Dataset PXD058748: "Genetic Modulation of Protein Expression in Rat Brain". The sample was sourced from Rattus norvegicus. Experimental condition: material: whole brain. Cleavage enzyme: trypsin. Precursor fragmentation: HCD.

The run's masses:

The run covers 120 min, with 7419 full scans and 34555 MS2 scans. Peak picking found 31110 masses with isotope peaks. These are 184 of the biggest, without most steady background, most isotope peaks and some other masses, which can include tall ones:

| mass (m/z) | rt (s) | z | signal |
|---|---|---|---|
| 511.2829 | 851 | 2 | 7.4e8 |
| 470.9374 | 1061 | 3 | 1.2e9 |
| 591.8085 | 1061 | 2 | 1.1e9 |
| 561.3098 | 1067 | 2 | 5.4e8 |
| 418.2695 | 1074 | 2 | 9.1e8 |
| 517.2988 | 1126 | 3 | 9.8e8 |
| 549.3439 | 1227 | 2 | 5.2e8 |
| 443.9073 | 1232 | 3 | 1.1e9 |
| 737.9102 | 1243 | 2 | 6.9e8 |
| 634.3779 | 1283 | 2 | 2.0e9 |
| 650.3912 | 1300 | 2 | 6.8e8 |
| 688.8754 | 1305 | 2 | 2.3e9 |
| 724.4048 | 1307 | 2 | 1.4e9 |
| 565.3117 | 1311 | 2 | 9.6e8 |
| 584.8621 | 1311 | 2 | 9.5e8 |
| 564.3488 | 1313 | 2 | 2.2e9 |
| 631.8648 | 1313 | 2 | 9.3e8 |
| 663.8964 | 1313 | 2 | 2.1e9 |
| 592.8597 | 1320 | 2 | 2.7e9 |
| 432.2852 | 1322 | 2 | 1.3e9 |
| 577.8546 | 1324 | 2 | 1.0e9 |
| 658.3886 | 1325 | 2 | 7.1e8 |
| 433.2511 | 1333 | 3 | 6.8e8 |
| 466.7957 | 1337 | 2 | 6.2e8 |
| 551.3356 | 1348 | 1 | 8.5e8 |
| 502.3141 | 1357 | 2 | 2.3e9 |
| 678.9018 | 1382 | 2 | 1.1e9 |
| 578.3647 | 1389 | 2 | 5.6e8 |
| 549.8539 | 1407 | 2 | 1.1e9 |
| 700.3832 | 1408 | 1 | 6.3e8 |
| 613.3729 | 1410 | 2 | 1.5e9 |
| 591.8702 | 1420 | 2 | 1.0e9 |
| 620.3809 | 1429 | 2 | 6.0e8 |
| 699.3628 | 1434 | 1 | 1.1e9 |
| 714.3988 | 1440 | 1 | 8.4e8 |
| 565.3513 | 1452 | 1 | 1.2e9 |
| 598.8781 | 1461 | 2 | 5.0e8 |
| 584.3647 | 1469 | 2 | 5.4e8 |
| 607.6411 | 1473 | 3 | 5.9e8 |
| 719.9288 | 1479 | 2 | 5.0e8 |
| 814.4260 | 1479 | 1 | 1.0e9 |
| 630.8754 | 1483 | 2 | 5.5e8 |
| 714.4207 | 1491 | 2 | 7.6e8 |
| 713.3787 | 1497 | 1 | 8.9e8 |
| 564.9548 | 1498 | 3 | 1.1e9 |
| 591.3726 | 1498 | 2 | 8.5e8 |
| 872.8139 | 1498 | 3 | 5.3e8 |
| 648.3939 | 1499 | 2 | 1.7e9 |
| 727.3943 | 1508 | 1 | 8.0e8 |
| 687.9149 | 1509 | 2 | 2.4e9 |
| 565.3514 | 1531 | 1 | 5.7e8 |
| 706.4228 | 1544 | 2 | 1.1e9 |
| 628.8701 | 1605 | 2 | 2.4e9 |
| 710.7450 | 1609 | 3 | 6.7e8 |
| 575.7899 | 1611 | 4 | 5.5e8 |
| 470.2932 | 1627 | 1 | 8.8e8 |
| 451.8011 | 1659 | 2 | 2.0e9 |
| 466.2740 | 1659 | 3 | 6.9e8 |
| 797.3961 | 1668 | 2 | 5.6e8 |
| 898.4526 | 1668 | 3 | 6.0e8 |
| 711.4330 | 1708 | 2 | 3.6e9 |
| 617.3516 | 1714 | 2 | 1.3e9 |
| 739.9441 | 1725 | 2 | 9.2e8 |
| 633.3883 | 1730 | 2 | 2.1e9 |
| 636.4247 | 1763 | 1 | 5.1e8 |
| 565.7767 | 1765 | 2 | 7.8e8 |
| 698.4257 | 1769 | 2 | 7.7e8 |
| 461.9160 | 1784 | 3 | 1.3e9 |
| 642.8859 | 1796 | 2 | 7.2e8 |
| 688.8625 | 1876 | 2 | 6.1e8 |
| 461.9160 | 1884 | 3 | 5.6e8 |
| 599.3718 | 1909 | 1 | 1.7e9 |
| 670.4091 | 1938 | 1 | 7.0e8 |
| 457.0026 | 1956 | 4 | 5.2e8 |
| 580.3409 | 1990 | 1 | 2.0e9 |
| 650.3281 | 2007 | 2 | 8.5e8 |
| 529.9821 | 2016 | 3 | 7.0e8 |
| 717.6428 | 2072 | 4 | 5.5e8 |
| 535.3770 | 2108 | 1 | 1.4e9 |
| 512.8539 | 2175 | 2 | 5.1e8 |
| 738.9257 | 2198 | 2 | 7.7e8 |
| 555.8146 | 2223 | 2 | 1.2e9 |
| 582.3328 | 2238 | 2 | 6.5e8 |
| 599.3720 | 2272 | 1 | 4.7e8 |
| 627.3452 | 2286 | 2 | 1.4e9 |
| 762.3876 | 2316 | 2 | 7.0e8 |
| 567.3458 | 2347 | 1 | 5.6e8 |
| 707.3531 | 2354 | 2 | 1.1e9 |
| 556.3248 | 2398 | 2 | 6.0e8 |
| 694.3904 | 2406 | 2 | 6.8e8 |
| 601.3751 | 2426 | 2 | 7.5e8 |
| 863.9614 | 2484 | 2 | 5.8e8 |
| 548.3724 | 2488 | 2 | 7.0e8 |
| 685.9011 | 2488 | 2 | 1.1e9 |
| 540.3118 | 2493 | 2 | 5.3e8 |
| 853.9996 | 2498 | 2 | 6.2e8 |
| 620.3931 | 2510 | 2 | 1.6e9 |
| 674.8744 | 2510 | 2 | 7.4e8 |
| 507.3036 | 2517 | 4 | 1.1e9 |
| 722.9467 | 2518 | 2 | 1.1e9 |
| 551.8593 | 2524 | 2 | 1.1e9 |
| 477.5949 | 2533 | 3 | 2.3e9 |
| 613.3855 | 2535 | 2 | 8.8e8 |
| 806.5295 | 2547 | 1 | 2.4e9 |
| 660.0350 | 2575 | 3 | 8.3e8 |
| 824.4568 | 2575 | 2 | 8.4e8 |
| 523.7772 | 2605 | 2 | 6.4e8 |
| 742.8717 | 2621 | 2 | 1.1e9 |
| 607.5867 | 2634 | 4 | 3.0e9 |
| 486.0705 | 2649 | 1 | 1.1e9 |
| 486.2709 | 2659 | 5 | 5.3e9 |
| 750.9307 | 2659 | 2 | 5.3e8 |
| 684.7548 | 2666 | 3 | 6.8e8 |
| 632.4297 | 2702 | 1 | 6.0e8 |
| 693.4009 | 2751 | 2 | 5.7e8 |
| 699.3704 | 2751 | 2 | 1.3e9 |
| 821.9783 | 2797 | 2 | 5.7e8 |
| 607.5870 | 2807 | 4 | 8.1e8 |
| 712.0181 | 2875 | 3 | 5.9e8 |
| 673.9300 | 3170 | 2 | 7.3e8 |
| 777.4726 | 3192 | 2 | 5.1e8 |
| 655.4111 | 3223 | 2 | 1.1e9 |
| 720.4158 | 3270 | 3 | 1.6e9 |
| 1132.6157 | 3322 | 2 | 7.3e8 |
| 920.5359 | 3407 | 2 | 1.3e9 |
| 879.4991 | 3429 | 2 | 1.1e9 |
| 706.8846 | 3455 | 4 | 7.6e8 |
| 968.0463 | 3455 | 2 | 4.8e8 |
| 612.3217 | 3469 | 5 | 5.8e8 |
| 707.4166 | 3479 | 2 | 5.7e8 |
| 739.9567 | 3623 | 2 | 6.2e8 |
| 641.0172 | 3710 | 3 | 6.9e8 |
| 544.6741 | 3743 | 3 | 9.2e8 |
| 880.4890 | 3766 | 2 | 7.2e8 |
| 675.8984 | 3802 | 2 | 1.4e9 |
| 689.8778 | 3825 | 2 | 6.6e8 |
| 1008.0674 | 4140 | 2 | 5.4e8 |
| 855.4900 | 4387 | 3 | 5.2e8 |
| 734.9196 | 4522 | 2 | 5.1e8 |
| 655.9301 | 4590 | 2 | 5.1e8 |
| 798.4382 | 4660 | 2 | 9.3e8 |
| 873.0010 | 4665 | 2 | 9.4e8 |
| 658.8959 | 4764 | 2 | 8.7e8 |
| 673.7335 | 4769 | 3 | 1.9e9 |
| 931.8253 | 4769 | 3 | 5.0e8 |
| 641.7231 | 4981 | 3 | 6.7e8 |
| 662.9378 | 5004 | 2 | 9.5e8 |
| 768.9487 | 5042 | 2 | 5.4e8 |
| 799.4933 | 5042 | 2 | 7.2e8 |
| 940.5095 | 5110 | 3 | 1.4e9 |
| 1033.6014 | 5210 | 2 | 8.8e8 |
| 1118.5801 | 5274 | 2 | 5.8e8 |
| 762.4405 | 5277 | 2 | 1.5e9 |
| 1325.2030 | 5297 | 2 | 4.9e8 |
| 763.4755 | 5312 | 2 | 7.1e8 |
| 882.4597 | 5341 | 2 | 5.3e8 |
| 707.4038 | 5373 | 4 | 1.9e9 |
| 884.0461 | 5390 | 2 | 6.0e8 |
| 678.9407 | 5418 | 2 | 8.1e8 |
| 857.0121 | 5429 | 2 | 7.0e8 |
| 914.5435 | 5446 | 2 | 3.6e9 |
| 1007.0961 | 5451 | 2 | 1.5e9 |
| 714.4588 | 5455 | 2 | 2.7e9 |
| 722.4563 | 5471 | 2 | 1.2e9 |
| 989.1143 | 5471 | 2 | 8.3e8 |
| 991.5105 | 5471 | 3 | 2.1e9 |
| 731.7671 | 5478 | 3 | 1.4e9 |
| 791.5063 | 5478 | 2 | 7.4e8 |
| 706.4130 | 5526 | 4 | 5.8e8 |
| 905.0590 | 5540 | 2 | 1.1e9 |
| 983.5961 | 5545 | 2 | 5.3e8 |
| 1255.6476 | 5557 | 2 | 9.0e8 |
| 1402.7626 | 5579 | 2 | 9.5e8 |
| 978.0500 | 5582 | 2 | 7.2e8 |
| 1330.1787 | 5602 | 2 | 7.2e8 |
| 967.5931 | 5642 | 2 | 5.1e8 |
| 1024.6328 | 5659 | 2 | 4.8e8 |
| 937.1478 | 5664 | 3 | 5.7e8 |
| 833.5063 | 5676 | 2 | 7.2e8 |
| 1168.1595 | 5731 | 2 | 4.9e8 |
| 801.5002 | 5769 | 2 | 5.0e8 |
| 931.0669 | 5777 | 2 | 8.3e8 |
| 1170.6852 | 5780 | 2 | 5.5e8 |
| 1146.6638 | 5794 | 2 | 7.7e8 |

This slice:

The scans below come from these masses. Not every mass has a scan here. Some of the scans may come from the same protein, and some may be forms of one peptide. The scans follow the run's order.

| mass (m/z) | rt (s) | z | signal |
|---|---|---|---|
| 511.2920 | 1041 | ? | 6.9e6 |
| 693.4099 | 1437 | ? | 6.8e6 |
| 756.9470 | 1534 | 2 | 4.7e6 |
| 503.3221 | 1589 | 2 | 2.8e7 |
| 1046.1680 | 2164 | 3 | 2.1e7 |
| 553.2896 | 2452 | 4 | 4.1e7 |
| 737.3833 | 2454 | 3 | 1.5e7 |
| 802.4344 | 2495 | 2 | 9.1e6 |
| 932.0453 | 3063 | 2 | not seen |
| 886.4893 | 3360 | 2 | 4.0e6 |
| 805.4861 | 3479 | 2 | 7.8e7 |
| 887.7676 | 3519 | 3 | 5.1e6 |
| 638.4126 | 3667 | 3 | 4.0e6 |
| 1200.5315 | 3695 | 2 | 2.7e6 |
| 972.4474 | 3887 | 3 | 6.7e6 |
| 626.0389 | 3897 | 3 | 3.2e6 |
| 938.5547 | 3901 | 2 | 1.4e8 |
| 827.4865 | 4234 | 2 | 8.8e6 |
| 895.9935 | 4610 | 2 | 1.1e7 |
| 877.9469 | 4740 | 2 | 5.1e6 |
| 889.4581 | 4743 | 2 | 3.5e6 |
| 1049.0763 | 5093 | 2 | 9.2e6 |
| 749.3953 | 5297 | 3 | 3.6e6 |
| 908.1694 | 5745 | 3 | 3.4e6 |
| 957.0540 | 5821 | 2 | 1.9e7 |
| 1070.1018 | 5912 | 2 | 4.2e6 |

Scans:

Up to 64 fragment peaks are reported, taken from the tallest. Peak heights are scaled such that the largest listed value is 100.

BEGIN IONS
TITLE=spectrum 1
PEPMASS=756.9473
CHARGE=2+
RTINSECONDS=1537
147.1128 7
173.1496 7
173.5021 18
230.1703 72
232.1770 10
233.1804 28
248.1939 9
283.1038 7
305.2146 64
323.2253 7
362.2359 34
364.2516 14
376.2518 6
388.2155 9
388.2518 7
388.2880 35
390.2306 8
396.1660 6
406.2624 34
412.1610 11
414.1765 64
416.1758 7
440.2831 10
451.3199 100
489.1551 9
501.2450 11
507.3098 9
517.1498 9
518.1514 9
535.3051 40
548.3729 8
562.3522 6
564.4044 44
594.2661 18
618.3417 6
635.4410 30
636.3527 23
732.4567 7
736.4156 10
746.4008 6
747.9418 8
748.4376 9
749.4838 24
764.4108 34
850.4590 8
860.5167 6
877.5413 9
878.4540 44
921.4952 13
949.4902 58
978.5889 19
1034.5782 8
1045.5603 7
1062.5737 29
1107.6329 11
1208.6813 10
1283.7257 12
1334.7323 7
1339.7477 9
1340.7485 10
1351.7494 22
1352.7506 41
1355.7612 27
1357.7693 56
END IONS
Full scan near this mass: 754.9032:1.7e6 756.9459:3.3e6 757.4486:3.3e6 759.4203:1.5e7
Peak labels: 305.2146 intact tag, 406.2624 b1, 451.3199 y1, 507.3098 a2, 535.3051 b2, 564.4044 y2, 618.3417 b3-18, 635.4410 y3, 636.3527 b3, 732.4567 y4-17, 736.4156 a4, 746.4008 b4-18, 747.9418 precursor-18^2+, 748.4376 precursor-17^2+, 749.4838 y4, 764.4108 b4, 850.4590 a5, 860.5167 y5-17, 877.5413 y5, 878.4540 b5, 921.4952 a6, 949.4902 b6, 978.5889 y6, 1034.5782 a7, 1062.5737 b7, 1107.6329 y7
Shortlist:
1) (tmtpro)-TETQNALK(tmtpro) (prob. 0.99)
From: Transcriptional regulator ATRX (Atrx, A0A8I6GFB1)

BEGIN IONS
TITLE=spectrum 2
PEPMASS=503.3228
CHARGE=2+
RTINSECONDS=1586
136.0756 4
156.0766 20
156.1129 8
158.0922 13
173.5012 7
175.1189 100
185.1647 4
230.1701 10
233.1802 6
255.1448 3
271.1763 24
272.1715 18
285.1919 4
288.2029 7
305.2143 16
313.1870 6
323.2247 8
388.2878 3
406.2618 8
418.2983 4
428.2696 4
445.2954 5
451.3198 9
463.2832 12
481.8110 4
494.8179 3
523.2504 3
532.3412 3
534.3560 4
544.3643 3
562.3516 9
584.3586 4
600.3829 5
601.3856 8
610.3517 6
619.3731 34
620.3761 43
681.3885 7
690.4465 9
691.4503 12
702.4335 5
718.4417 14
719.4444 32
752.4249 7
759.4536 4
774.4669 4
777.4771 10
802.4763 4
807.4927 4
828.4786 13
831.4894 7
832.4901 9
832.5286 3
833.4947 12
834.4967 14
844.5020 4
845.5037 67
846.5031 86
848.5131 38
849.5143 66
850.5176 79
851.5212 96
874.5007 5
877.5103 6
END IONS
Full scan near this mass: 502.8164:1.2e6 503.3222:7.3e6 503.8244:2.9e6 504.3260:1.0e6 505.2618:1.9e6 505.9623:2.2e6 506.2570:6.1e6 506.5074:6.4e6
Peak labels: 158.0922 y1-17, 175.1189 y1, 271.1763 y2-17, 288.2029 y2, 305.2143 intact tag, 313.1870 GVGV internal, 406.2618 b1, 463.2832 b2, 534.3560 a3, 562.3516 b3, 600.3829 y6, 619.3731 b4, 690.4465 a5, 718.4417 b5
Shortlist:
1) (tmtpro)-TGVGVIR (prob. 0.98)
From: Neuropilin and tolloid-like protein 2 (Neto2, C6K2K4)

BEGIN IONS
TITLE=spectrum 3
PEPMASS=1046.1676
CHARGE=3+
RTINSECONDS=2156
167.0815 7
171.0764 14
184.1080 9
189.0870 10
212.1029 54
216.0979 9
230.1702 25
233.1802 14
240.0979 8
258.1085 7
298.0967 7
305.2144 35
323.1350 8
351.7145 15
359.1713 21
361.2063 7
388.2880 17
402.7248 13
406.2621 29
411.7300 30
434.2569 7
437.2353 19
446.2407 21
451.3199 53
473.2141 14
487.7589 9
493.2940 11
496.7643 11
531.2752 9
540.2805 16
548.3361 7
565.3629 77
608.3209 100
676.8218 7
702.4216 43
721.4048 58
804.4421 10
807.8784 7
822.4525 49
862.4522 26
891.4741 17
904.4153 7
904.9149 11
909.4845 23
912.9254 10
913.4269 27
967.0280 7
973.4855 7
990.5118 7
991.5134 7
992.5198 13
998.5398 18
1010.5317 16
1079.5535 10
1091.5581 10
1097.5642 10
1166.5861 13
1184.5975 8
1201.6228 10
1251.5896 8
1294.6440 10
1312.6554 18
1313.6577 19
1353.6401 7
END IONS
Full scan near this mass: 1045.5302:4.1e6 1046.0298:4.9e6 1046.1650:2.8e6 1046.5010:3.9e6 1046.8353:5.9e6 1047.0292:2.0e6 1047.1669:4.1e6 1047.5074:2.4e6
Peak labels: 171.0764 TS-18 internal, 184.1080 PN-28 internal, 189.0870 TS internal, 212.1029 PN internal, 216.0979 SQ internal, 298.0967 C(cam)H internal, 305.2144 intact tag, 351.7145 y3^2+, 359.1713 PNF internal, 406.2621 b1, 451.3199 y1, 473.2141 PNFN internal, 493.2940 b2, 548.3361 y2-17, 565.3629 y2, 608.3209 b3, 676.8218 y8^2+, 702.4216 y3, 721.4048 b4, 804.4421 b5-18, 822.4525 b5, 862.4522 y4, 891.4741 b6-18, 904.4153 y12-17^2+, 904.9149 y12-17^2+ M+1, 909.4845 b6, 912.9254 y12^2+, 973.4855 y5-17, 990.5118 y5, 991.5134 y5 M+1, 992.5198 b7-18, 1010.5317 b7, 1079.5535 b8-18, 1091.5581 y6, 1097.5642 b8, 1166.5861 b9-18, 1184.5975 b9, 1251.5896 y7, 1294.6440 b10-18, 1312.6554 b10, 1313.6577 b10 M+1
Shortlist:
1) (tmtpro)-TSDLTSTSSQPNFNTC(cam)TQC(cam)HNK(tmtpro) (prob. 0.99)
From: RCG25274, isoform CRA_a (Bsn, A6I338)

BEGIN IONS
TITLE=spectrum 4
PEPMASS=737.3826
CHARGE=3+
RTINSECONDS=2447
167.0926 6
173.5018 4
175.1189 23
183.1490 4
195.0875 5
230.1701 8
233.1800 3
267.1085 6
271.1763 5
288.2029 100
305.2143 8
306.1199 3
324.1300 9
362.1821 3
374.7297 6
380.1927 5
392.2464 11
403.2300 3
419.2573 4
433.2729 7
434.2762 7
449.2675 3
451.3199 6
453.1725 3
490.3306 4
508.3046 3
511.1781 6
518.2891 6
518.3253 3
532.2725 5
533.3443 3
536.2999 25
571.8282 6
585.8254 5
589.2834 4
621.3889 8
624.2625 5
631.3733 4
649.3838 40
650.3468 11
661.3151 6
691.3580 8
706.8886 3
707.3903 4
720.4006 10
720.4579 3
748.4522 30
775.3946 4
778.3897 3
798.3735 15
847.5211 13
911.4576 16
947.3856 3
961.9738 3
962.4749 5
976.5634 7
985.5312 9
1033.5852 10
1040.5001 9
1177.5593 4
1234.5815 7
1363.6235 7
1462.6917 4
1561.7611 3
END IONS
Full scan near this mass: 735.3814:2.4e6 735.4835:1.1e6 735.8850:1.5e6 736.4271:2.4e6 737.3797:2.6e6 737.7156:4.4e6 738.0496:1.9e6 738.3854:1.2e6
Peak labels: 167.0926 GH-28 internal, 175.1189 y1, 195.0875 GH internal, 267.1085 HE internal, 271.1763 y2-17, 288.2029 y2, 305.2143 intact tag, 306.1199 EGH-18 internal, 324.1300 EGH internal, 362.1821 HEL-18 internal, 380.1927 HEL internal, 392.2464 b1, 403.2300 y3, 449.2675 b2, 453.1725 EGHE internal, 508.3046 a3, 511.1781 HEED internal, 518.2891 b3-18, 532.2725 y4, 536.2999 b3, 585.8254 b9^2+, 589.2834 y9^2+, 621.3889 a4, 631.3733 b4-18, 649.3838 b4, 650.3468 b10^2+, 661.3151 y5, 706.8886 b11^2+, 707.3903 b11^2+ M+1, 720.4579 a5, 748.4522 b5, 798.3735 y6, 847.5211 b6, 911.4576 y7, 961.9738 b15^2+, 962.4749 b15^2+ M+1, 976.5634 b7, 1033.5852 b8, 1040.5001 y8, 1177.5593 y9, 1234.5815 y10, 1363.6235 y11, 1462.6917 y12, 1561.7611 y13
Shortlist:
1) (tmtpro)-SGSIVVEGHELHEEDIR (prob. 0.99)
From: Isoleucine--tRNA ligase, cytoplasmic (Iars1, F1LS86)

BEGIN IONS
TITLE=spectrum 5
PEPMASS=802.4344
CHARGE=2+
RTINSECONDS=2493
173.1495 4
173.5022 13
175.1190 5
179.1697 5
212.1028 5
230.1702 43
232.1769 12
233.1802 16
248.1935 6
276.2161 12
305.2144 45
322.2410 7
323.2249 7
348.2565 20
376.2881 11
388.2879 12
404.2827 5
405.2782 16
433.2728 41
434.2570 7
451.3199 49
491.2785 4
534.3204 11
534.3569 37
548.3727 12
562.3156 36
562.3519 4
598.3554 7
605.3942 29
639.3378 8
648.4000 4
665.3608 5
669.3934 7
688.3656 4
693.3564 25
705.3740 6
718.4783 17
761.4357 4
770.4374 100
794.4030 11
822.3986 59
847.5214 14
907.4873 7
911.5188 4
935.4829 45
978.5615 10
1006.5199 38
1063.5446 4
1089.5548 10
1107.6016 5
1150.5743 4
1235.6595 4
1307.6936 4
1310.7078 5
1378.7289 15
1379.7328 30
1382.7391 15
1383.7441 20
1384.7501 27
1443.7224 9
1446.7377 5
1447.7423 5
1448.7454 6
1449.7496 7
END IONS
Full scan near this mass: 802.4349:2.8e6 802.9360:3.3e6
Peak labels: 305.2144 intact tag, 405.2782 a1, 433.2728 b1, 451.3199 y1, 534.3204 a2, 534.3569 y2-64, 562.3156 b2, 598.3554 y2, 605.3942 y3-64, 665.3608 a3, 669.3934 y3, 693.3564 b3, 718.4783 y4-64, 770.4374 precursor-64^2+, 794.4030 a4, 822.3986 b4, 847.5214 y5-64, 907.4873 a5, 911.5188 y5, 935.4829 b5, 978.5615 y6-64, 1006.5199 b6, 1089.5548 b7-64, 1107.6016 y7-64
Shortlist:
1) (tmtpro)-QEMELAM(ox)K(tmtpro) (prob. 0.99)
From: Protein RUFY3 (Rufy3, Q5FVJ0)

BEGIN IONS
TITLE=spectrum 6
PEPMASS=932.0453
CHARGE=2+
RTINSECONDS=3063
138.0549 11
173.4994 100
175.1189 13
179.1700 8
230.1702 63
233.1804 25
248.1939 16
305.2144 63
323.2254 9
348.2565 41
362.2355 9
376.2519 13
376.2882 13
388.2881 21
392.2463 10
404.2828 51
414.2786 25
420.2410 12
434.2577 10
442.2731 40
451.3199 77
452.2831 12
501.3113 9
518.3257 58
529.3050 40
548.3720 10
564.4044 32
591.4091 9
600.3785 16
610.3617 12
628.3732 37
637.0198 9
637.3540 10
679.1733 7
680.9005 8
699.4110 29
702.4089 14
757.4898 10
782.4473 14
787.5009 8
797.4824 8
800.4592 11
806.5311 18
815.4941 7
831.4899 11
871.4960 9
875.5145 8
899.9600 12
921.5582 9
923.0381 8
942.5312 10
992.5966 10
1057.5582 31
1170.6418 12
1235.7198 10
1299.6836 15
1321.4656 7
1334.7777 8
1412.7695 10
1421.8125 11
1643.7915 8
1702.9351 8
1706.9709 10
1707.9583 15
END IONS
Peak labels: 305.2144 intact tag, 414.2786 a1, 442.2731 b1, 451.3199 y1, 501.3113 a2, 529.3050 b2, 564.4044 y2, 600.3785 a3, 610.3617 b3-18, 628.3732 b3, 699.4110 b4, 702.4089 y11-18^2+, 782.4473 b5-18, 800.4592 b5, 806.5311 y4, 871.4960 b6, 921.5582 y5, 923.0381 precursor-18^2+, 942.5312 b7, 992.5966 y6, 1057.5582 b8, 1170.6418 b9, 1235.7198 y9, 1299.6836 b10, 1334.7777 y10, 1412.7695 b11, 1421.8125 y11
Shortlist:
1) (tmtpro)-HSVATAADLELK(tmtpro) (prob. 0.99)
From: Ecm29 proteasome adaptor and scaffold (Ecpas, A0A8I6A123)

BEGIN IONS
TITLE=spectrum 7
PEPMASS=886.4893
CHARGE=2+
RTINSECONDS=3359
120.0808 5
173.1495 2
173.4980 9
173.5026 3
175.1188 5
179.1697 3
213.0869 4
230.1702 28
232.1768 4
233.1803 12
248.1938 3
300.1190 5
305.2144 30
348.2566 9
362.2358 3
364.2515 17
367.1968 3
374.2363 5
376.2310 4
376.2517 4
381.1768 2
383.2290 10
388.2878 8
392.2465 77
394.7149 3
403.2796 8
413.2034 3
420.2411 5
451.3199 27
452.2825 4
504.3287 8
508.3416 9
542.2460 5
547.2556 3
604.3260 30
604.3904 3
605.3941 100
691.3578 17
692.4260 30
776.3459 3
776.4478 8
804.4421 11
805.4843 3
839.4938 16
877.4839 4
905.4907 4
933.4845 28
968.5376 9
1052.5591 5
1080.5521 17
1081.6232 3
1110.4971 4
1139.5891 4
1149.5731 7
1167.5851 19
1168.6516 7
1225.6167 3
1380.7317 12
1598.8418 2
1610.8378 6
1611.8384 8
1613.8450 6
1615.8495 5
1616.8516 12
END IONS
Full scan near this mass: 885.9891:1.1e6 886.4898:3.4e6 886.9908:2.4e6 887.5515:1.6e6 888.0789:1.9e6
Peak labels: 120.0808 imm. F, 213.0869 PD internal, 300.1190 PDS internal, 305.2144 intact tag, 364.2515 a1, 392.2465 b1, 413.2034 PDSL internal, 451.3199 y1, 508.3416 y2, 542.2460 PDSLE internal, 604.3260 b3, 605.3941 y3, 691.3578 b4, 692.4260 y4, 776.4478 a5, 804.4421 b5, 839.4938 y5, 877.4839 precursor-18^2+, 905.4907 a6, 933.4845 b6, 968.5376 y6, 1052.5591 a7, 1080.5521 b7, 1081.6232 y7, 1139.5891 a8, 1149.5731 b8-18, 1167.5851 b8, 1168.6516 y8, 1380.7317 y10
Shortlist:
1) (tmtpro)-SPDSLEFSPGK(tmtpro) (prob. 0.99)
From: Ankyrin 3 (Ank3, A0ABK0M8U1)

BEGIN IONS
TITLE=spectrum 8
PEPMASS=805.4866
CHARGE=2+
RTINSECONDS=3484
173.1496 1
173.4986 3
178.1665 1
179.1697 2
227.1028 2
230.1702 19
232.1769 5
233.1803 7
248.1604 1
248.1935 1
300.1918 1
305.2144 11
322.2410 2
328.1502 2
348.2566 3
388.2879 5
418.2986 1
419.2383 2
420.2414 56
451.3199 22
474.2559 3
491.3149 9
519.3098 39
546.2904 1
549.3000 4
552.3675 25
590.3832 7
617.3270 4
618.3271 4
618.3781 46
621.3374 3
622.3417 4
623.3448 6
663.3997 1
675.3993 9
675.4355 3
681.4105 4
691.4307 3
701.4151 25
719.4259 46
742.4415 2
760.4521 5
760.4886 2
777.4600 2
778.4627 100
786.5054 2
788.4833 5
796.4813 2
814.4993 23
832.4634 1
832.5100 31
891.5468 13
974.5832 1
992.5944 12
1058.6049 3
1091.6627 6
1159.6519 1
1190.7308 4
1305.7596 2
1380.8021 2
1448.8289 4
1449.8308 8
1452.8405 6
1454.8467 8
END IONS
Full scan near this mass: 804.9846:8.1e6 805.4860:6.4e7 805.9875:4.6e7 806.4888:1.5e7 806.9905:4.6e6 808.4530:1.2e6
Peak labels: 227.1028 PE internal, 300.1918 VVT internal, 305.2144 intact tag, 328.1502 PET internal, 420.2414 b1, 451.3199 y1, 491.3149 a2, 519.3098 b2, 552.3675 y2, 590.3832 a3, 618.3781 b3, 663.3997 y3-18, 681.4105 y3, 691.4307 a4, 701.4151 b4-18, 719.4259 b4, 760.4521 y4-18, 778.4627 y4, 796.4813 precursor-18^2+, 814.4993 b5-18, 832.5100 b5, 891.5468 y5, 974.5832 y6-18, 992.5944 y6, 1058.6049 b7, 1091.6627 y7, 1159.6519 b8, 1190.7308 y8
Shortlist:
1) (tmtpro)-DVVTLPETK(tmtpro) (prob. 0.99)
From: Microtubule-associated protein 4 (Map4, Q5M7W5)

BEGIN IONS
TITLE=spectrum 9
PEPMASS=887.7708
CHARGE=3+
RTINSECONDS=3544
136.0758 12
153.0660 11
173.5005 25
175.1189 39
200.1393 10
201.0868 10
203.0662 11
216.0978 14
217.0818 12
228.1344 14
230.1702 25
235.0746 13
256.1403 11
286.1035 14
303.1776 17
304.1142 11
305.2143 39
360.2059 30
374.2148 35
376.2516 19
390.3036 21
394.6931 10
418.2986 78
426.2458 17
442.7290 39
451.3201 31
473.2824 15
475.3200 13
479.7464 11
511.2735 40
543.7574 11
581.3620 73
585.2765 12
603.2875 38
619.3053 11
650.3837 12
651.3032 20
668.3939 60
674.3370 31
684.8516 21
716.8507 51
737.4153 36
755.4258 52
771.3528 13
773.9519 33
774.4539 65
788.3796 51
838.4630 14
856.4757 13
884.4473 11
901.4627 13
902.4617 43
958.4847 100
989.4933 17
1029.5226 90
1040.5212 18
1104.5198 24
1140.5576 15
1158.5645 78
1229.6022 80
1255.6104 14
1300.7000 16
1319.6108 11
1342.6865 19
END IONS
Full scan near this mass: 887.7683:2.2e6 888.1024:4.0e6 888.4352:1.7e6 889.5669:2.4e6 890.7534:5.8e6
Peak labels: 136.0758 imm. Y, 175.1189 y1, 200.1393 NL-28 internal, 201.0868 AE internal, 203.0662 SD internal, 216.0978 TN internal, 217.0818 DT internal, 228.1344 NL internal, 235.0746 SM(ox) internal, 256.1403 y4^2+, 286.1035 SDT-18 internal, 303.1776 y2, 304.1142 SDT internal, 305.2143 intact tag, 374.2148 y3, 390.3036 a1, 394.6931 y6^2+, 418.2986 b1, 479.7464 y8^2+, 511.2735 y4, 581.3620 b2, 650.3837 b3-18, 668.3939 b3, 674.3370 y5, 737.4153 b4-18, 755.4258 b4, 771.3528 y6-17, 788.3796 y6, 838.4630 b5-64, 884.4473 b5-18, 901.4627 y7, 902.4617 b5, 958.4847 y8, 989.4933 b6, 1029.5226 y9, 1040.5212 b7-64, 1104.5198 b7, 1140.5576 y10-18, 1158.5645 y10, 1229.6022 y11, 1255.6104 b9-64, 1319.6108 b9, 1342.6865 y12
Shortlist:
1) (tmtpro)-LYSSM(ox)SDTNLAEAGLNYHAQR (prob. 0.99)
From: RCG25274, isoform CRA_a (Bsn, A6I338)

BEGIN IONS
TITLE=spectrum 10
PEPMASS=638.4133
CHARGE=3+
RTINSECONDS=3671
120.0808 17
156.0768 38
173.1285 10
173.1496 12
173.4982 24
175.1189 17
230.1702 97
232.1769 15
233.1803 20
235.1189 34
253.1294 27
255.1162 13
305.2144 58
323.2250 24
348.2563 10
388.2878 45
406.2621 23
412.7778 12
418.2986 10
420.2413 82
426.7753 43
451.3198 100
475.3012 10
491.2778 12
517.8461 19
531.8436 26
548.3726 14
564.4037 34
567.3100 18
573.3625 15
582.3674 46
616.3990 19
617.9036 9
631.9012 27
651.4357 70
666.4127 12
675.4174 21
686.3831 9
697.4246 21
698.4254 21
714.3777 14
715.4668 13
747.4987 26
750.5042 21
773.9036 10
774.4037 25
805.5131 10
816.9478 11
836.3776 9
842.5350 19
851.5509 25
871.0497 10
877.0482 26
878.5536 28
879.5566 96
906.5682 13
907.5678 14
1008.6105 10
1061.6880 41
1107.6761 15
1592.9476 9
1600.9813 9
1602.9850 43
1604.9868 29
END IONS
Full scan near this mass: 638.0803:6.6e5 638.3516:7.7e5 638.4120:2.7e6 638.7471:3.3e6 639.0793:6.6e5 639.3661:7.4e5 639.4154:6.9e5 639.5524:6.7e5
Peak labels: 305.2144 intact tag, 420.2413 b1, 426.7753 b2^2+, 451.3198 y1, 475.3012 b3^2+, 531.8436 b4^2+, 564.4037 y2, 573.3625 b5-18^2+, 582.3674 b5^2+, 631.9012 b6^2+, 651.4357 y3, 666.4127 b7-18^2+, 675.4174 b7^2+, 747.4987 y8^2+, 750.5042 y4, 851.5509 y5, 1061.6880 y7
Shortlist:
1) (tmtpro)-DK(tmtpro)PLTVSLK(tmtpro) (prob. 0.99)
From: G kinase-anchoring protein 1 (Gkap1, Q5XIG5)

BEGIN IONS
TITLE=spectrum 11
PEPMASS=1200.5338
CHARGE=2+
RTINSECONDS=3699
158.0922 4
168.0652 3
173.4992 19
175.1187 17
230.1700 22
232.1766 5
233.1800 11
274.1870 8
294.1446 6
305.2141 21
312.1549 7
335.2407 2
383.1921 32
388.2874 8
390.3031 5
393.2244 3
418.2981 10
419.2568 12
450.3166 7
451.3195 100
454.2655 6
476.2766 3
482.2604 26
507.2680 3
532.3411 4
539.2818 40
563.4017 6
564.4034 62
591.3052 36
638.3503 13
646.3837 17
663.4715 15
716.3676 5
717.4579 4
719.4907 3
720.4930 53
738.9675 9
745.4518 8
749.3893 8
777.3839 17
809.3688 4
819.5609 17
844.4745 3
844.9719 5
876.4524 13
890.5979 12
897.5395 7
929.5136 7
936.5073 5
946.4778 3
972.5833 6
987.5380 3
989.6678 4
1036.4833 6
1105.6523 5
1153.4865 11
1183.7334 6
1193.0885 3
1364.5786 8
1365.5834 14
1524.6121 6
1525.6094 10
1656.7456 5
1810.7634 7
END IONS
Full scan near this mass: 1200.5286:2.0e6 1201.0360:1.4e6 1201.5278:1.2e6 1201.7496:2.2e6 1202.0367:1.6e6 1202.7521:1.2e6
Peak labels: 158.0922 y1-17, 175.1187 y1, 305.2141 intact tag, 393.2244 y3, 419.2568 b1, 476.2766 b2, 507.2680 y4, 591.3052 b3, 749.3893 a4, 777.3839 b4, 809.3688 y7, 876.4524 b5, 1036.4833 b6, 1153.4865 y10, 1364.5786 y12, 1524.6121 y13, 1525.6094 y13 M+1
Shortlist:
1) (tmtpro)-NGDWVC(cam)PNPSC(cam)GNMNFAR (prob. 0.99)
From: TATA-box binding protein associated factor 15 (Taf15, B2RYG5)

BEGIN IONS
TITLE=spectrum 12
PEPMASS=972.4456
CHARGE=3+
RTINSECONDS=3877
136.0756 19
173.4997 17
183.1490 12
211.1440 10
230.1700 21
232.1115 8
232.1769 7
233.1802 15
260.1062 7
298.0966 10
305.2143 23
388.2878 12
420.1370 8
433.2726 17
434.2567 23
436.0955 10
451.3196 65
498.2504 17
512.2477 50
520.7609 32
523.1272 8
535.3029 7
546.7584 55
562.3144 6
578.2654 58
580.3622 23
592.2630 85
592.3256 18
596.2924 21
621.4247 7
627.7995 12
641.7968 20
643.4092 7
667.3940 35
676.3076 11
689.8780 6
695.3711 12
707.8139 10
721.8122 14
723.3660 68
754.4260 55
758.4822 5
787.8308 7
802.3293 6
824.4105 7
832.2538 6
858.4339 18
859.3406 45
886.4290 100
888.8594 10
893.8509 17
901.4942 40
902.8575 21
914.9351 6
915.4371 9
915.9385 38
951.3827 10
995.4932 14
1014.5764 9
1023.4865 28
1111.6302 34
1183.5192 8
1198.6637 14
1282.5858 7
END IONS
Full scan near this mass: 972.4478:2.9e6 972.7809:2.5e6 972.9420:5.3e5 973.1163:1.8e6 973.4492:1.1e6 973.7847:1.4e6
Peak labels: 136.0756 imm. Y, 183.1490 PL-28 internal, 211.1440 PL internal, 232.1115 C(cam)V-28 internal, 260.1062 C(cam)V internal, 298.0966 HC(cam) internal, 305.2143 intact tag, 420.1370 C(cam)VC(cam) internal, 434.2567 b1, 436.0955 C(cam)C(cam)D internal, 451.3196 y1, 512.2477 b6^2+, 523.1272 C(cam)C(cam)DS internal, 535.3029 b2, 580.3622 y2, 592.2630 b7^2+, 592.3256 b3, 641.7968 b8^2+, 667.3940 y3, 695.3711 a4, 721.8122 b9^2+, 723.3660 b4, 754.4260 y4, 858.4339 a5, 859.3406 b11^2+, 886.4290 b5, 893.8509 b12-18^2+, 901.4942 y5, 902.8575 b12^2+, 951.3827 b13^2+, 995.4932 a6, 1014.5764 y6, 1023.4865 b6, 1111.6302 y7, 1183.5192 b7, 1198.6637 y8, 1282.5858 b8
Shortlist:
1) (tmtpro)-ETGMYHC(cam)VC(cam)C(cam)DSPLFSSEK(tmtpro) (prob. 0.99)
From: Methionine-R-sulfoxide reductase B2, mitochondrial (Msrb2, Q4FZX5)

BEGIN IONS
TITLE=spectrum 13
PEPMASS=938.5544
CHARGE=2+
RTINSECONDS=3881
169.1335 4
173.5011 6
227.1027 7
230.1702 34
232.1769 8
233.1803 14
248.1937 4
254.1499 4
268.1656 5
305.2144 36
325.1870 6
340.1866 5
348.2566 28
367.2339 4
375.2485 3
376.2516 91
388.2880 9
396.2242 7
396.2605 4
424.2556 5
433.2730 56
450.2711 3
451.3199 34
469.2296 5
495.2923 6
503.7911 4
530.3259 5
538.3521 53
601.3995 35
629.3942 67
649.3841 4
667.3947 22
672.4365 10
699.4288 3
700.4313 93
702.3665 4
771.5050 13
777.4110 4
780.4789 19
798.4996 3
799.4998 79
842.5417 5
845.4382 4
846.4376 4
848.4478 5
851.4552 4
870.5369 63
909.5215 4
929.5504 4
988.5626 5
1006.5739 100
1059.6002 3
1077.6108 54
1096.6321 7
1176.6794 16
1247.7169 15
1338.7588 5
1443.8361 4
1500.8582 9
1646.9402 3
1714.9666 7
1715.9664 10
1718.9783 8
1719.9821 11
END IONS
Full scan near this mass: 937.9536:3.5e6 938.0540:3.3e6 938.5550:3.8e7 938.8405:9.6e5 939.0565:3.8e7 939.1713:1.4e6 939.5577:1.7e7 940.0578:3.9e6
Peak labels: 227.1027 PE internal, 254.1499 GPV internal, 268.1656 PVA internal, 305.2144 intact tag, 325.1870 GPVA internal, 340.1866 PEL internal, 348.2566 a1, 367.2339 PVAV internal, 376.2516 b1, 433.2730 b2, 451.3199 y1, 469.2296 PELE internal, 503.7911 y6^2+, 530.3259 b3, 538.3521 y2, 601.3995 a4, 629.3942 b4, 649.3841 y3-18, 667.3947 y3, 672.4365 a5, 700.4313 b5, 771.5050 a6, 780.4789 y4, 799.4998 b6, 842.5417 a7, 870.5369 b7, 909.5215 y5, 929.5504 precursor-18^2+, 988.5626 y6-18, 1006.5739 y6, 1059.6002 y7-18, 1077.6108 y7, 1096.6321 b9, 1176.6794 y8, 1247.7169 y9, 1338.7588 b11, 1443.8361 y11, 1500.8582 y12
Shortlist:
1) (tmtpro)-AGPVAVAPELESK(tmtpro) (prob. 0.99)
From: Amino acid transporter (Slc1a4, A6JQ21)

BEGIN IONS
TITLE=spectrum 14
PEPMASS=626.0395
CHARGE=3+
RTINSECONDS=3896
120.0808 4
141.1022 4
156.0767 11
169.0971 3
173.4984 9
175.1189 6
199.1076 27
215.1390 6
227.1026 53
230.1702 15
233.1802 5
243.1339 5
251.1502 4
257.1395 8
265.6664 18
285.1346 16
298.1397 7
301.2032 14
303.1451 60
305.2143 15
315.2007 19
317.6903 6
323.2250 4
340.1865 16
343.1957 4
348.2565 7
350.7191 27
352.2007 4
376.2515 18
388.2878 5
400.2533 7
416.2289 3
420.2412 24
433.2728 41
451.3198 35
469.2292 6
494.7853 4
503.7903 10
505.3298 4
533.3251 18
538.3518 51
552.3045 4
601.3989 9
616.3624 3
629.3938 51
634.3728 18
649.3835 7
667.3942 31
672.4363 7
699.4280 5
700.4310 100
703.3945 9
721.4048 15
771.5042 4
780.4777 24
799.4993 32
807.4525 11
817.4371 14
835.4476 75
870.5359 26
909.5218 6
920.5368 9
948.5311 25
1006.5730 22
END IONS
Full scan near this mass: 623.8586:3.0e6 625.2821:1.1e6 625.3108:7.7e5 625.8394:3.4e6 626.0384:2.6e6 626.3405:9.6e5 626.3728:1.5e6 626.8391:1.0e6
Same neutral mass as scan 13, in a different charge state and at about the same time. Shared peaks include scan 13's b7, y1, y2, y3, y4, y5, y6 and y6^2+.
Peak labels: 141.1022 AP-28 internal, 169.0971 AP internal, 199.1076 PE-28 internal, 215.1390 EL-28 internal, 227.1026 PE internal, 243.1339 EL internal, 298.1397 APE internal, 305.2143 intact tag, 340.1865 PEL internal, 348.2565 a1, 376.2515 b1, 433.2728 b2, 451.3198 y1, 469.2292 PELE internal, 494.7853 y6-18^2+, 503.7903 y6^2+, 538.3518 y2, 601.3989 a4, 629.3938 b4, 649.3835 y3-18, 667.3942 y3, 672.4363 a5, 700.4310 b5, 771.5042 a6, 780.4777 y4, 799.4993 b6, 870.5359 b7, 909.5218 y5, 1006.5730 y6
Shortlist:
1) (tmtpro)-AGPVAVAPELESK(tmtpro) (prob. 0.99)
From: Amino acid transporter (Slc1a4, A6JQ21)

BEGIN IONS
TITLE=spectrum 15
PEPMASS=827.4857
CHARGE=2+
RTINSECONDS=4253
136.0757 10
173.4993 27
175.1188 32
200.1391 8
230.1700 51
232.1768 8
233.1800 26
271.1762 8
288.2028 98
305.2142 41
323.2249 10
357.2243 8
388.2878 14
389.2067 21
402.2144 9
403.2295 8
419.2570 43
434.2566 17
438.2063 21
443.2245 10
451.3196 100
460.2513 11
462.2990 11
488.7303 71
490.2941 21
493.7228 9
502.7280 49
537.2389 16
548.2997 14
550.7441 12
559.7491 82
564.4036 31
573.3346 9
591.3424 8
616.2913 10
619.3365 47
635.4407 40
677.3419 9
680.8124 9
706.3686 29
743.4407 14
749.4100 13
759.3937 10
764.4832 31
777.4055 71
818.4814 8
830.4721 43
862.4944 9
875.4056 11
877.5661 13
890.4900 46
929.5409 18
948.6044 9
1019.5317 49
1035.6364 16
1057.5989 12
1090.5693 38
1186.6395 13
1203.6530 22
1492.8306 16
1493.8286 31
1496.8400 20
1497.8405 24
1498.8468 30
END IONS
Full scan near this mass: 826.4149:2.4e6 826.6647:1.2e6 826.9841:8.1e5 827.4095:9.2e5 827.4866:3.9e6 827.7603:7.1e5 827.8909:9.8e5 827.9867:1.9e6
Peak labels: 305.2142 intact tag, 419.2570 b1, 451.3196 y1, 462.2990 a2, 490.2941 b2, 564.4036 y2, 591.3424 a3, 619.3365 b3, 635.4407 y3, 706.3686 b4, 749.4100 a5, 759.3937 b5-18, 764.4832 y4, 777.4055 b5, 818.4814 precursor-18^2+, 862.4944 a6, 877.5661 y5, 890.4900 b6, 948.6044 y6, 1019.5317 b7, 1035.6364 y7, 1090.5693 b8, 1203.6530 b9
Shortlist:
1) (tmtpro)-NAESAIEALK(tmtpro) (prob. 0.99)
From: Sarcoplasmic/endoplasmic reticulum calcium ATPase 3 (Atp2a3, P18596)

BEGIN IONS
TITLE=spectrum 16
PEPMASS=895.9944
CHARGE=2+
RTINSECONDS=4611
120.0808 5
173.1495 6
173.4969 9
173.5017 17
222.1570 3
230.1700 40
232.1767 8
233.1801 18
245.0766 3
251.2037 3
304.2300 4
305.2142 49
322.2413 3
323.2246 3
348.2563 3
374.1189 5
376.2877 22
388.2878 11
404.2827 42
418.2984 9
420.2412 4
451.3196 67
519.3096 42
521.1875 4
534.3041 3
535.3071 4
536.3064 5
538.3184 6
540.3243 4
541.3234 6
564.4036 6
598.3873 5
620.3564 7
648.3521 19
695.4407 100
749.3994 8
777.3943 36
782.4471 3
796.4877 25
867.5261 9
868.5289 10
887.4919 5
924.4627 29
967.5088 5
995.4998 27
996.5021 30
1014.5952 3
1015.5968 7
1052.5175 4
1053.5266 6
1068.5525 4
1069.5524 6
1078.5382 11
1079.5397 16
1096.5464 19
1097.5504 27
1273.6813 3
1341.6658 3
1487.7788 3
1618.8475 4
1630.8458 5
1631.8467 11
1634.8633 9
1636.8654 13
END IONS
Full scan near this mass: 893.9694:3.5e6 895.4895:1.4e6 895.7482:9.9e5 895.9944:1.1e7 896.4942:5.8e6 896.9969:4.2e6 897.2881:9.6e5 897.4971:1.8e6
Peak labels: 120.0808 imm. F, 245.0766 DE internal, 305.2142 intact tag, 374.1189 DEE internal, 376.2877 a1, 404.2827 b1, 451.3196 y1, 519.3096 b2, 521.1875 DEEF internal, 598.3873 y2, 620.3564 a3, 648.3521 b3, 695.4407 y3, 749.3994 a4, 777.3943 b4, 796.4877 y4, 867.5261 y5, 868.5289 y5 M+1, 924.4627 b5, 967.5088 a6, 995.4998 b6, 996.5021 b6 M+1, 1014.5952 y6, 1068.5525 a7, 1078.5382 b7-18, 1096.5464 b7
Shortlist:
1) (tmtpro)-VDEEFATPFK(tmtpro) (prob. 0.99)
From: Ankyrin 3 (Ank3, A0ABK0M8U1)

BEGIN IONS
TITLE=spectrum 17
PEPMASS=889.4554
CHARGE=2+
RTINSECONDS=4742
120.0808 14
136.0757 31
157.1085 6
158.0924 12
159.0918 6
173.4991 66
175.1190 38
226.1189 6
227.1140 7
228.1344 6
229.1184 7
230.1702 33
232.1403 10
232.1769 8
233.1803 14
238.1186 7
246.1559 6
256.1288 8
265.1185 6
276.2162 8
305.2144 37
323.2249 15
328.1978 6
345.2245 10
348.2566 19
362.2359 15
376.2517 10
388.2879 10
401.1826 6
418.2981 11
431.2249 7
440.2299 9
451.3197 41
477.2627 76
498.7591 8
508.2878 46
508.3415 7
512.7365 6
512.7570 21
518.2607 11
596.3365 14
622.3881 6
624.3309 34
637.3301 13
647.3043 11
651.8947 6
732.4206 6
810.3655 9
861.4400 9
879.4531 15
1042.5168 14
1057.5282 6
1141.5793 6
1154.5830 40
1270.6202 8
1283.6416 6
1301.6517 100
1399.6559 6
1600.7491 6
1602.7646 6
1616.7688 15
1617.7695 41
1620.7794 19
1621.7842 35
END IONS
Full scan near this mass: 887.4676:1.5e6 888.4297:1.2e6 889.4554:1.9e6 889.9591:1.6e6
Peak labels: 120.0808 imm. F, 136.0757 imm. Y, 157.1085 y1-18, 158.0924 y1-17, 175.1190 y1, 229.1184 VE internal, 232.1403 y2, 238.1186 PGT-18 internal, 256.1288 PGT internal, 265.1185 TY internal, 305.2144 intact tag, 328.1978 y3-17, 345.2245 y3, 362.2359 b1, 477.2627 b2, 508.2878 y4, 518.2607 PGTYV internal, 596.3365 a3, 624.3309 b3, 637.3301 y5, 647.3043 PGTYVE internal, 861.4400 b6-18, 879.4531 b6, 1042.5168 b7, 1057.5282 y9, 1141.5793 b8, 1154.5830 y10, 1270.6202 b9, 1283.6416 y11-18, 1301.6517 y11, 1399.6559 y12-17
Shortlist:
1) (tmtpro)-GDFPGTYVEYIGR (prob. 0.99)
From: Phosphatidylinositol 3-kinase regulatory subunit alpha (Pik3r1, Q63787)

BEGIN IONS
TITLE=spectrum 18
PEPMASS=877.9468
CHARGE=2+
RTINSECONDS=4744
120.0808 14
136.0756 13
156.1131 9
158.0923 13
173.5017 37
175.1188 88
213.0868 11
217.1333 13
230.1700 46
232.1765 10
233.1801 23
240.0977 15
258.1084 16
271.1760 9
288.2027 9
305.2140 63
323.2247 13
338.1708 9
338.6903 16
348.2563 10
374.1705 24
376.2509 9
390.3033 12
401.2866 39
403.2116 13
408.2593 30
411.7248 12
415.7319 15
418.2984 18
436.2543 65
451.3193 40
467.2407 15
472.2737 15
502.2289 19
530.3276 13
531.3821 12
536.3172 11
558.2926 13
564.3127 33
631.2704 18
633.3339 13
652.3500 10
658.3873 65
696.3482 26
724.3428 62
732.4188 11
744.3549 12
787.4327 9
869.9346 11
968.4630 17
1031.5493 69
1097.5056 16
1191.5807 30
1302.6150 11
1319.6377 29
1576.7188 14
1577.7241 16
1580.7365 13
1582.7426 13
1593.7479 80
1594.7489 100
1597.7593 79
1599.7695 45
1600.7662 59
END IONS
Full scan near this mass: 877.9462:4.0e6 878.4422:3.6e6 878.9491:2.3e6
Peak labels: 120.0808 imm. F, 158.0923 y1-17, 175.1188 y1, 271.1760 y2-17, 288.2027 y2, 305.2140 intact tag, 374.1705 PFE internal, 401.2866 y3, 408.2593 a1, 436.2543 b1, 502.2289 PFEQ internal, 530.3276 y4, 536.3172 a2, 564.3127 b2, 631.2704 PFEQE internal, 658.3873 y5, 696.3482 a3, 724.3428 b3, 744.3549 PFEQEL internal, 787.4327 y6, 968.4630 b5, 1031.5493 y8, 1097.5056 b6, 1191.5807 y9, 1302.6150 y10-17, 1319.6377 y10
Shortlist:
1) (tmtpro)-MQC(cam)PFEQELLR (prob. 0.99)
From: Actin-associated protein FAM107A (Fam107a, M0R3K6)

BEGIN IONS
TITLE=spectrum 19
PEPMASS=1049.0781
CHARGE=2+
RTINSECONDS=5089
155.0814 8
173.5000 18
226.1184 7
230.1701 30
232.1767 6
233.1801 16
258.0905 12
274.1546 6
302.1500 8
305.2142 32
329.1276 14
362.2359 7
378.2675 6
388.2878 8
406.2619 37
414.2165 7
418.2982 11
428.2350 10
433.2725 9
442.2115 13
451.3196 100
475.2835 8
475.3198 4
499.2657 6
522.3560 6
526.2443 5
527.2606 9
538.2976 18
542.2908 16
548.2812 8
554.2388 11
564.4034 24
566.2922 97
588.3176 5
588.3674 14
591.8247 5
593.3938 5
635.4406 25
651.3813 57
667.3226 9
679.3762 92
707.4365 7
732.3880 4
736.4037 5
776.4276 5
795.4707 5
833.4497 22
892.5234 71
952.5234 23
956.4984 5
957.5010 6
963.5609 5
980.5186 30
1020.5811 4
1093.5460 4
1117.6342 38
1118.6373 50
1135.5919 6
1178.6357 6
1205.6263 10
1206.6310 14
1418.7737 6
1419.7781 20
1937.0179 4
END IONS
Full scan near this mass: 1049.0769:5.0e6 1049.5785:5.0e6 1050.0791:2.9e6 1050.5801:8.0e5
Peak labels: 155.0814 PG internal, 226.1184 PGA internal, 258.0905 PC(cam) internal, 302.1500 PGF internal, 305.2142 intact tag, 329.1276 APC(cam) internal, 378.2675 a1, 406.2619 b1, 442.2115 PC(cam)AI internal, 451.3196 y1, 527.2606 PGFPGA internal, 538.2976 a2, 548.2812 b2-18, 554.2388 PGAPC(cam)A internal, 564.4034 y2, 566.2922 b2, 635.4406 y3, 651.3813 a3, 679.3762 b3, 776.4276 b4, 795.4707 y4, 833.4497 b5, 892.5234 y5, 952.5234 a6, 963.5609 y6, 980.5186 b6, 1020.5811 y7, 1117.6342 y8, 1118.6373 y8 M+1, 1205.6263 b9, 1206.6310 b9 M+1, 1418.7737 y11
Shortlist:
1) (tmtpro)-TC(cam)LPGFPGAPC(cam)AIK(tmtpro) (prob. 0.99)
From: Host cell factor 1 (Hcfc1, D3ZN95)

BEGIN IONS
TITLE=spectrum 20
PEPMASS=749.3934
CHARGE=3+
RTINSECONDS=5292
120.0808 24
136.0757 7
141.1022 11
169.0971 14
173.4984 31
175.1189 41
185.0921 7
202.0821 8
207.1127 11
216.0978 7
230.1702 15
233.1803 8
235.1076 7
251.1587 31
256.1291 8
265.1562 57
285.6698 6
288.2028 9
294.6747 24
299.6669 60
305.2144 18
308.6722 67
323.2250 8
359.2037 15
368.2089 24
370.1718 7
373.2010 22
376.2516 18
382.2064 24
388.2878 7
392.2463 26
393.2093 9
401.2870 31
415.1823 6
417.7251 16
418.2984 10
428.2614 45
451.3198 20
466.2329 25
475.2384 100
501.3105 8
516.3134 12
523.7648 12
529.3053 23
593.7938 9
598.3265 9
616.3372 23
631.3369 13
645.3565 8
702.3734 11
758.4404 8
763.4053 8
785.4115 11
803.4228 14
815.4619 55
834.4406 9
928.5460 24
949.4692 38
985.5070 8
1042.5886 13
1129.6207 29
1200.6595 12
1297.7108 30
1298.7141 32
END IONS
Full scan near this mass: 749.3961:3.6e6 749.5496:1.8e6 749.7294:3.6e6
Peak labels: 120.0808 imm. F, 141.1022 PA-28 internal, 169.0971 PA internal, 175.1189 y1, 202.0821 SN internal, 207.1127 SF-28 internal, 235.1076 SF internal, 256.1291 PAS internal, 265.1562 b2^2+, 288.2028 y2, 299.6669 b3-18^2+, 305.2144 intact tag, 308.6722 b3^2+, 370.1718 PASN internal, 373.2010 b4-18^2+, 382.2064 b4^2+, 392.2463 b1, 401.2870 y3, 415.1823 GLED internal, 417.7251 b5^2+, 466.2329 b6-18^2+, 475.2384 b6^2+, 501.3105 a2, 516.3134 y4, 523.7648 b7^2+, 529.3053 b2, 593.7938 b9-18^2+, 598.3265 b3-18, 616.3372 b3, 645.3565 y5, 758.4404 y6, 763.4053 b4, 815.4619 y7, 834.4406 b5, 928.5460 y8, 949.4692 b6, 1042.5886 y9, 1129.6207 y10, 1200.6595 y11, 1297.7108 y12, 1298.7141 y12 M+1
Shortlist:
1) (tmtpro)-SHSFADPASNLGLEDIIR (prob. 0.99)
From: Nuclear receptor corepressor 1 (Ncor1, Q9WUB5)

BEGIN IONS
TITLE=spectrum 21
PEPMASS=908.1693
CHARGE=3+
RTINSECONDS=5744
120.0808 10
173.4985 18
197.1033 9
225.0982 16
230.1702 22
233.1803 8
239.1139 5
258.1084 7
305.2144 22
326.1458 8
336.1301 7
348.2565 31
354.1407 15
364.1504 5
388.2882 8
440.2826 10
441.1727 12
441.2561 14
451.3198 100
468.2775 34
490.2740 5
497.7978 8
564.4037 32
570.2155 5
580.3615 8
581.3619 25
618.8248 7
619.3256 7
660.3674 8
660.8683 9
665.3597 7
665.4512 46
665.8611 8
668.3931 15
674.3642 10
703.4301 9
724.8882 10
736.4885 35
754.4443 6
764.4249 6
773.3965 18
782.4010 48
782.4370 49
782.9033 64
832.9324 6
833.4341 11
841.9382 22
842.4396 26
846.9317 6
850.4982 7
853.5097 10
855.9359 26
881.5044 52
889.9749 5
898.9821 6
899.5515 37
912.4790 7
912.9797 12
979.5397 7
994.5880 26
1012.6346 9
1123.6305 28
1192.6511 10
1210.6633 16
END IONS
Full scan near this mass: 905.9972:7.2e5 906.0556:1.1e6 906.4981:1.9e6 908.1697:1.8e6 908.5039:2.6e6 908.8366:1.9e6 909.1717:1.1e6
Peak labels: 120.0808 imm. F, 197.1033 SH-28 internal, 225.0982 SH internal, 239.1139 HT internal, 305.2144 intact tag, 326.1458 SHT internal, 336.1301 ESH-18 internal, 354.1407 ESH internal, 364.1504 TDF internal, 440.2826 a1, 441.1727 SHTD internal, 451.3198 y1, 468.2775 b1, 564.4037 y2, 580.3615 y7^2+, 581.3619 b2, 665.3597 b9-18^2+, 665.4512 y3, 665.8611 b9-18^2+ M+1, 668.3931 b3, 674.3642 b9^2+, 724.8882 b10^2+, 736.4885 y4, 754.4443 a4, 764.4249 b4-18, 773.3965 b11-18^2+, 782.4010 b11^2+, 782.4370 b4, 782.9033 b11^2+ M+1, 846.9317 b12-18^2+, 853.5097 a5, 855.9359 b12^2+, 881.5044 b5, 899.5515 y5, 912.4790 b13^2+, 912.9797 y13-17^2+, 994.5880 b6, 1012.6346 y6, 1123.6305 b7, 1192.6511 b8-18, 1210.6633 b8
Shortlist:
1) (tmtpro)-YLSNVIESHTDFIYATIK(tmtpro) (prob. 0.99)
From: Isoleucine--tRNA ligase, cytoplasmic (Iars1, F1LS86)

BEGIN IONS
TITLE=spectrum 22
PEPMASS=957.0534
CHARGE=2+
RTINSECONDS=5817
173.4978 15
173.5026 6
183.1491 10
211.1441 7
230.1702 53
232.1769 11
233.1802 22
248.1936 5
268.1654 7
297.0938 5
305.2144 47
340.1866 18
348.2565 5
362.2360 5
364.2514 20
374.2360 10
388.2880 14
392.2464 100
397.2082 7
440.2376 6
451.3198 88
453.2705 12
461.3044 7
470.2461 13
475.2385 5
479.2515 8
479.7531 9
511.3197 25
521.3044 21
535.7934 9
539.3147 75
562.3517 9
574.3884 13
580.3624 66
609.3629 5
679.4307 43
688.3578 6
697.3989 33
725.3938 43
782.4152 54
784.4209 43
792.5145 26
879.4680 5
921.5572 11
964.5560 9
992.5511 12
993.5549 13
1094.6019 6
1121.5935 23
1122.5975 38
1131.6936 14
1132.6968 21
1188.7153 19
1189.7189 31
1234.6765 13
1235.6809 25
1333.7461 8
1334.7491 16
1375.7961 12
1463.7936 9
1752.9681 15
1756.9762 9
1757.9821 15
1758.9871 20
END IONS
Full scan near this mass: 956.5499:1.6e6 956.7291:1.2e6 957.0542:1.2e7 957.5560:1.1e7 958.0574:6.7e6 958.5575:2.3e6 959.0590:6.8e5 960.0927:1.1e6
Peak labels: 183.1491 PL-28 internal, 211.1441 PL internal, 268.1654 GPL internal, 305.2144 intact tag, 340.1866 PLE internal, 364.2514 a1, 392.2464 b1, 397.2082 GPLE internal, 451.3198 y1, 453.2705 PLEL internal, 511.3197 a2, 521.3044 b2-18, 539.3147 b2, 562.3517 y2-18, 580.3624 y2, 679.4307 y3, 697.3989 a3, 725.3938 b3, 782.4152 b4, 792.5145 y4, 879.4680 b5, 921.5572 y5, 964.5560 a6, 992.5511 b6, 993.5549 b6 M+1, 1121.5935 b7, 1131.6936 y7, 1188.7153 y8, 1234.6765 b8, 1333.7461 b9
Shortlist:
1) (tmtpro)-SFWGPLELVEK(tmtpro) (prob. 0.99)
From: Protein RUFY3 (Rufy3, Q5FVJ0)

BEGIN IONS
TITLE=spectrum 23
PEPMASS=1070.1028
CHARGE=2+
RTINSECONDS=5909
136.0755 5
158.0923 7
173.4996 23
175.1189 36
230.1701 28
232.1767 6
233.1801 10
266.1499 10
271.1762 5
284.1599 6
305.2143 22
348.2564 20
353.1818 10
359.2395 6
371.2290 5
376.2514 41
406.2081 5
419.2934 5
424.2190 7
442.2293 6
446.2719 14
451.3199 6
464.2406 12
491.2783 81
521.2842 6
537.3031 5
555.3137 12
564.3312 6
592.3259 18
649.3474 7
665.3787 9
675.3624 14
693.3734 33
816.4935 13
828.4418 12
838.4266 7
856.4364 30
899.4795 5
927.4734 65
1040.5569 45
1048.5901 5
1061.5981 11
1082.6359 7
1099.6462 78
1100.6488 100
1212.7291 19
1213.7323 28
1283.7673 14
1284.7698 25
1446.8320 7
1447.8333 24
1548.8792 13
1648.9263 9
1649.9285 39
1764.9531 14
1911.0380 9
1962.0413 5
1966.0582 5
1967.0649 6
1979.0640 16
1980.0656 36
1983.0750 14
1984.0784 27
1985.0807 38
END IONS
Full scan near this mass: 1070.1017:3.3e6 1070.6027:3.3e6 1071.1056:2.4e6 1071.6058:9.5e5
Peak labels: 136.0755 imm. Y, 158.0923 y1-17, 175.1189 y1, 266.1499 PSV-18 internal, 271.1762 y2-17, 284.1599 PSV internal, 305.2143 intact tag, 348.2564 a1, 359.2395 y3, 371.2290 VSAL internal, 376.2514 b1, 442.2293 PSVSA internal, 446.2719 y4, 491.2783 b2, 555.3137 PSVSAL internal, 564.3312 a3, 592.3259 b3, 665.3787 a4, 675.3624 b4-18, 693.3734 b4, 816.4935 y8, 828.4418 a5, 838.4266 b5-18, 856.4364 b5, 899.4795 a6, 927.4734 b6, 1040.5569 b7, 1061.5981 precursor-17^2+, 1099.6462 y11, 1100.6488 y11 M+1, 1212.7291 y12, 1213.7323 y12 M+1, 1283.7673 y13, 1446.8320 y14, 1648.9263 y16
Shortlist:
1) (tmtpro)-ADTTYALPSVSALVSALR (prob. 0.99)
From: Afamin (Afm, P36953)

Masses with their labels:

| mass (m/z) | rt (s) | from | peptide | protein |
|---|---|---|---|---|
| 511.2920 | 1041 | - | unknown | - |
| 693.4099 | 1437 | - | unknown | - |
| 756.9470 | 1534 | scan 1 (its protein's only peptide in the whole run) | (tmtpro)-TETQNALK(tmtpro) | Atrx (rests on one peptide) |
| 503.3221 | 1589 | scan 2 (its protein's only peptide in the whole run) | (tmtpro)-TGVGVIR | Neto2 (rests on one peptide) |
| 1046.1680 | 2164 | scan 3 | (tmtpro)-TSDLTSTSSQPNFNTC(cam)TQC(cam)HNK(tmtpro) | Bsn |
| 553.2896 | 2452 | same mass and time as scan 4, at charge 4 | (tmtpro)-SGSIVVEGHELHEEDIR | Iars1 |
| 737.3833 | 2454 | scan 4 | (tmtpro)-SGSIVVEGHELHEEDIR | Iars1 |
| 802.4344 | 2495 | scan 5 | (tmtpro)-QEMELAM(ox)K(tmtpro) | Rufy3 |
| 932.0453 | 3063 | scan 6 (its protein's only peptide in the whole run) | (tmtpro)-HSVATAADLELK(tmtpro) | Ecpas (rests on one peptide) |
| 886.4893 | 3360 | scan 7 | (tmtpro)-SPDSLEFSPGK(tmtpro) | Ank3 |
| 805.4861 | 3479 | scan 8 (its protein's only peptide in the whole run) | (tmtpro)-DVVTLPETK(tmtpro) | Map4 (rests on one peptide) |
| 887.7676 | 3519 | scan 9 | (tmtpro)-LYSSM(ox)SDTNLAEAGLNYHAQR | Bsn |
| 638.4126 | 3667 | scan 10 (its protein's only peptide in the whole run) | (tmtpro)-DK(tmtpro)PLTVSLK(tmtpro) | Gkap1 (rests on one peptide) |
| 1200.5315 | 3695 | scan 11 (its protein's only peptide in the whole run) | (tmtpro)-NGDWVC(cam)PNPSC(cam)GNMNFAR | Taf15 (rests on one peptide) |
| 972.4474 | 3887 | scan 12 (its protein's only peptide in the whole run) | (tmtpro)-ETGMYHC(cam)VC(cam)C(cam)DSPLFSSEK(tmtpro) | Msrb2 (rests on one peptide) |
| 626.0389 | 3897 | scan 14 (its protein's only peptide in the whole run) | (tmtpro)-AGPVAVAPELESK(tmtpro) | Slc1a4 (rests on one peptide) |
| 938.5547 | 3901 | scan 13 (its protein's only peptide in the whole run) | (tmtpro)-AGPVAVAPELESK(tmtpro) | Slc1a4 (rests on one peptide) |
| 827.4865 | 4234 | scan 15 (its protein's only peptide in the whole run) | (tmtpro)-NAESAIEALK(tmtpro) | Atp2a3 (rests on one peptide) |
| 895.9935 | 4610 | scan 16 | (tmtpro)-VDEEFATPFK(tmtpro) | Ank3 |
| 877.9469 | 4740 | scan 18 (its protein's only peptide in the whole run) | (tmtpro)-MQC(cam)PFEQELLR | Fam107a (rests on one peptide) |
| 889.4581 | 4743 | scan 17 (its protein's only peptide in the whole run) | (tmtpro)-GDFPGTYVEYIGR | Pik3r1 (rests on one peptide) |
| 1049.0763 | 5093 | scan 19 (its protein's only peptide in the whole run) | (tmtpro)-TC(cam)LPGFPGAPC(cam)AIK(tmtpro) | Hcfc1 (rests on one peptide) |
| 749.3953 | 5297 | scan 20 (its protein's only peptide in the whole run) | (tmtpro)-SHSFADPASNLGLEDIIR | Ncor1 (rests on one peptide) |
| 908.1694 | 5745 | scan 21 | (tmtpro)-YLSNVIESHTDFIYATIK(tmtpro) | Iars1 |
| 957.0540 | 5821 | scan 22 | (tmtpro)-SFWGPLELVEK(tmtpro) | Rufy3 |
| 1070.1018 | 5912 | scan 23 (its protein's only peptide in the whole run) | (tmtpro)-ADTTYALPSVSALVSALR | Afm (rests on one peptide) |

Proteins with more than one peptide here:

- Scans 3 and 9: 2 peptides of RCG25274, isoform CRA_a (Bsn, A6I338). These scans cover residues 172-193 and 1972-1992 of its 3933 residues.
- Scans 4 and 21: 2 peptides of Isoleucine--tRNA ligase, cytoplasmic (Iars1, F1LS86). These scans cover residues 930-946 and 1021-1038 of its 1262 residues.
- Scans 5 and 22: 2 peptides of Protein RUFY3 (Rufy3, Q5FVJ0). These scans cover residues 128-138 and 371-378 of its 469 residues.
- Scans 7 and 16: 2 peptides of Ankyrin 3 (Ank3, A0ABK0M8U1). These scans cover residues 2999-3009 and 3462-3471 of its 4292 residues.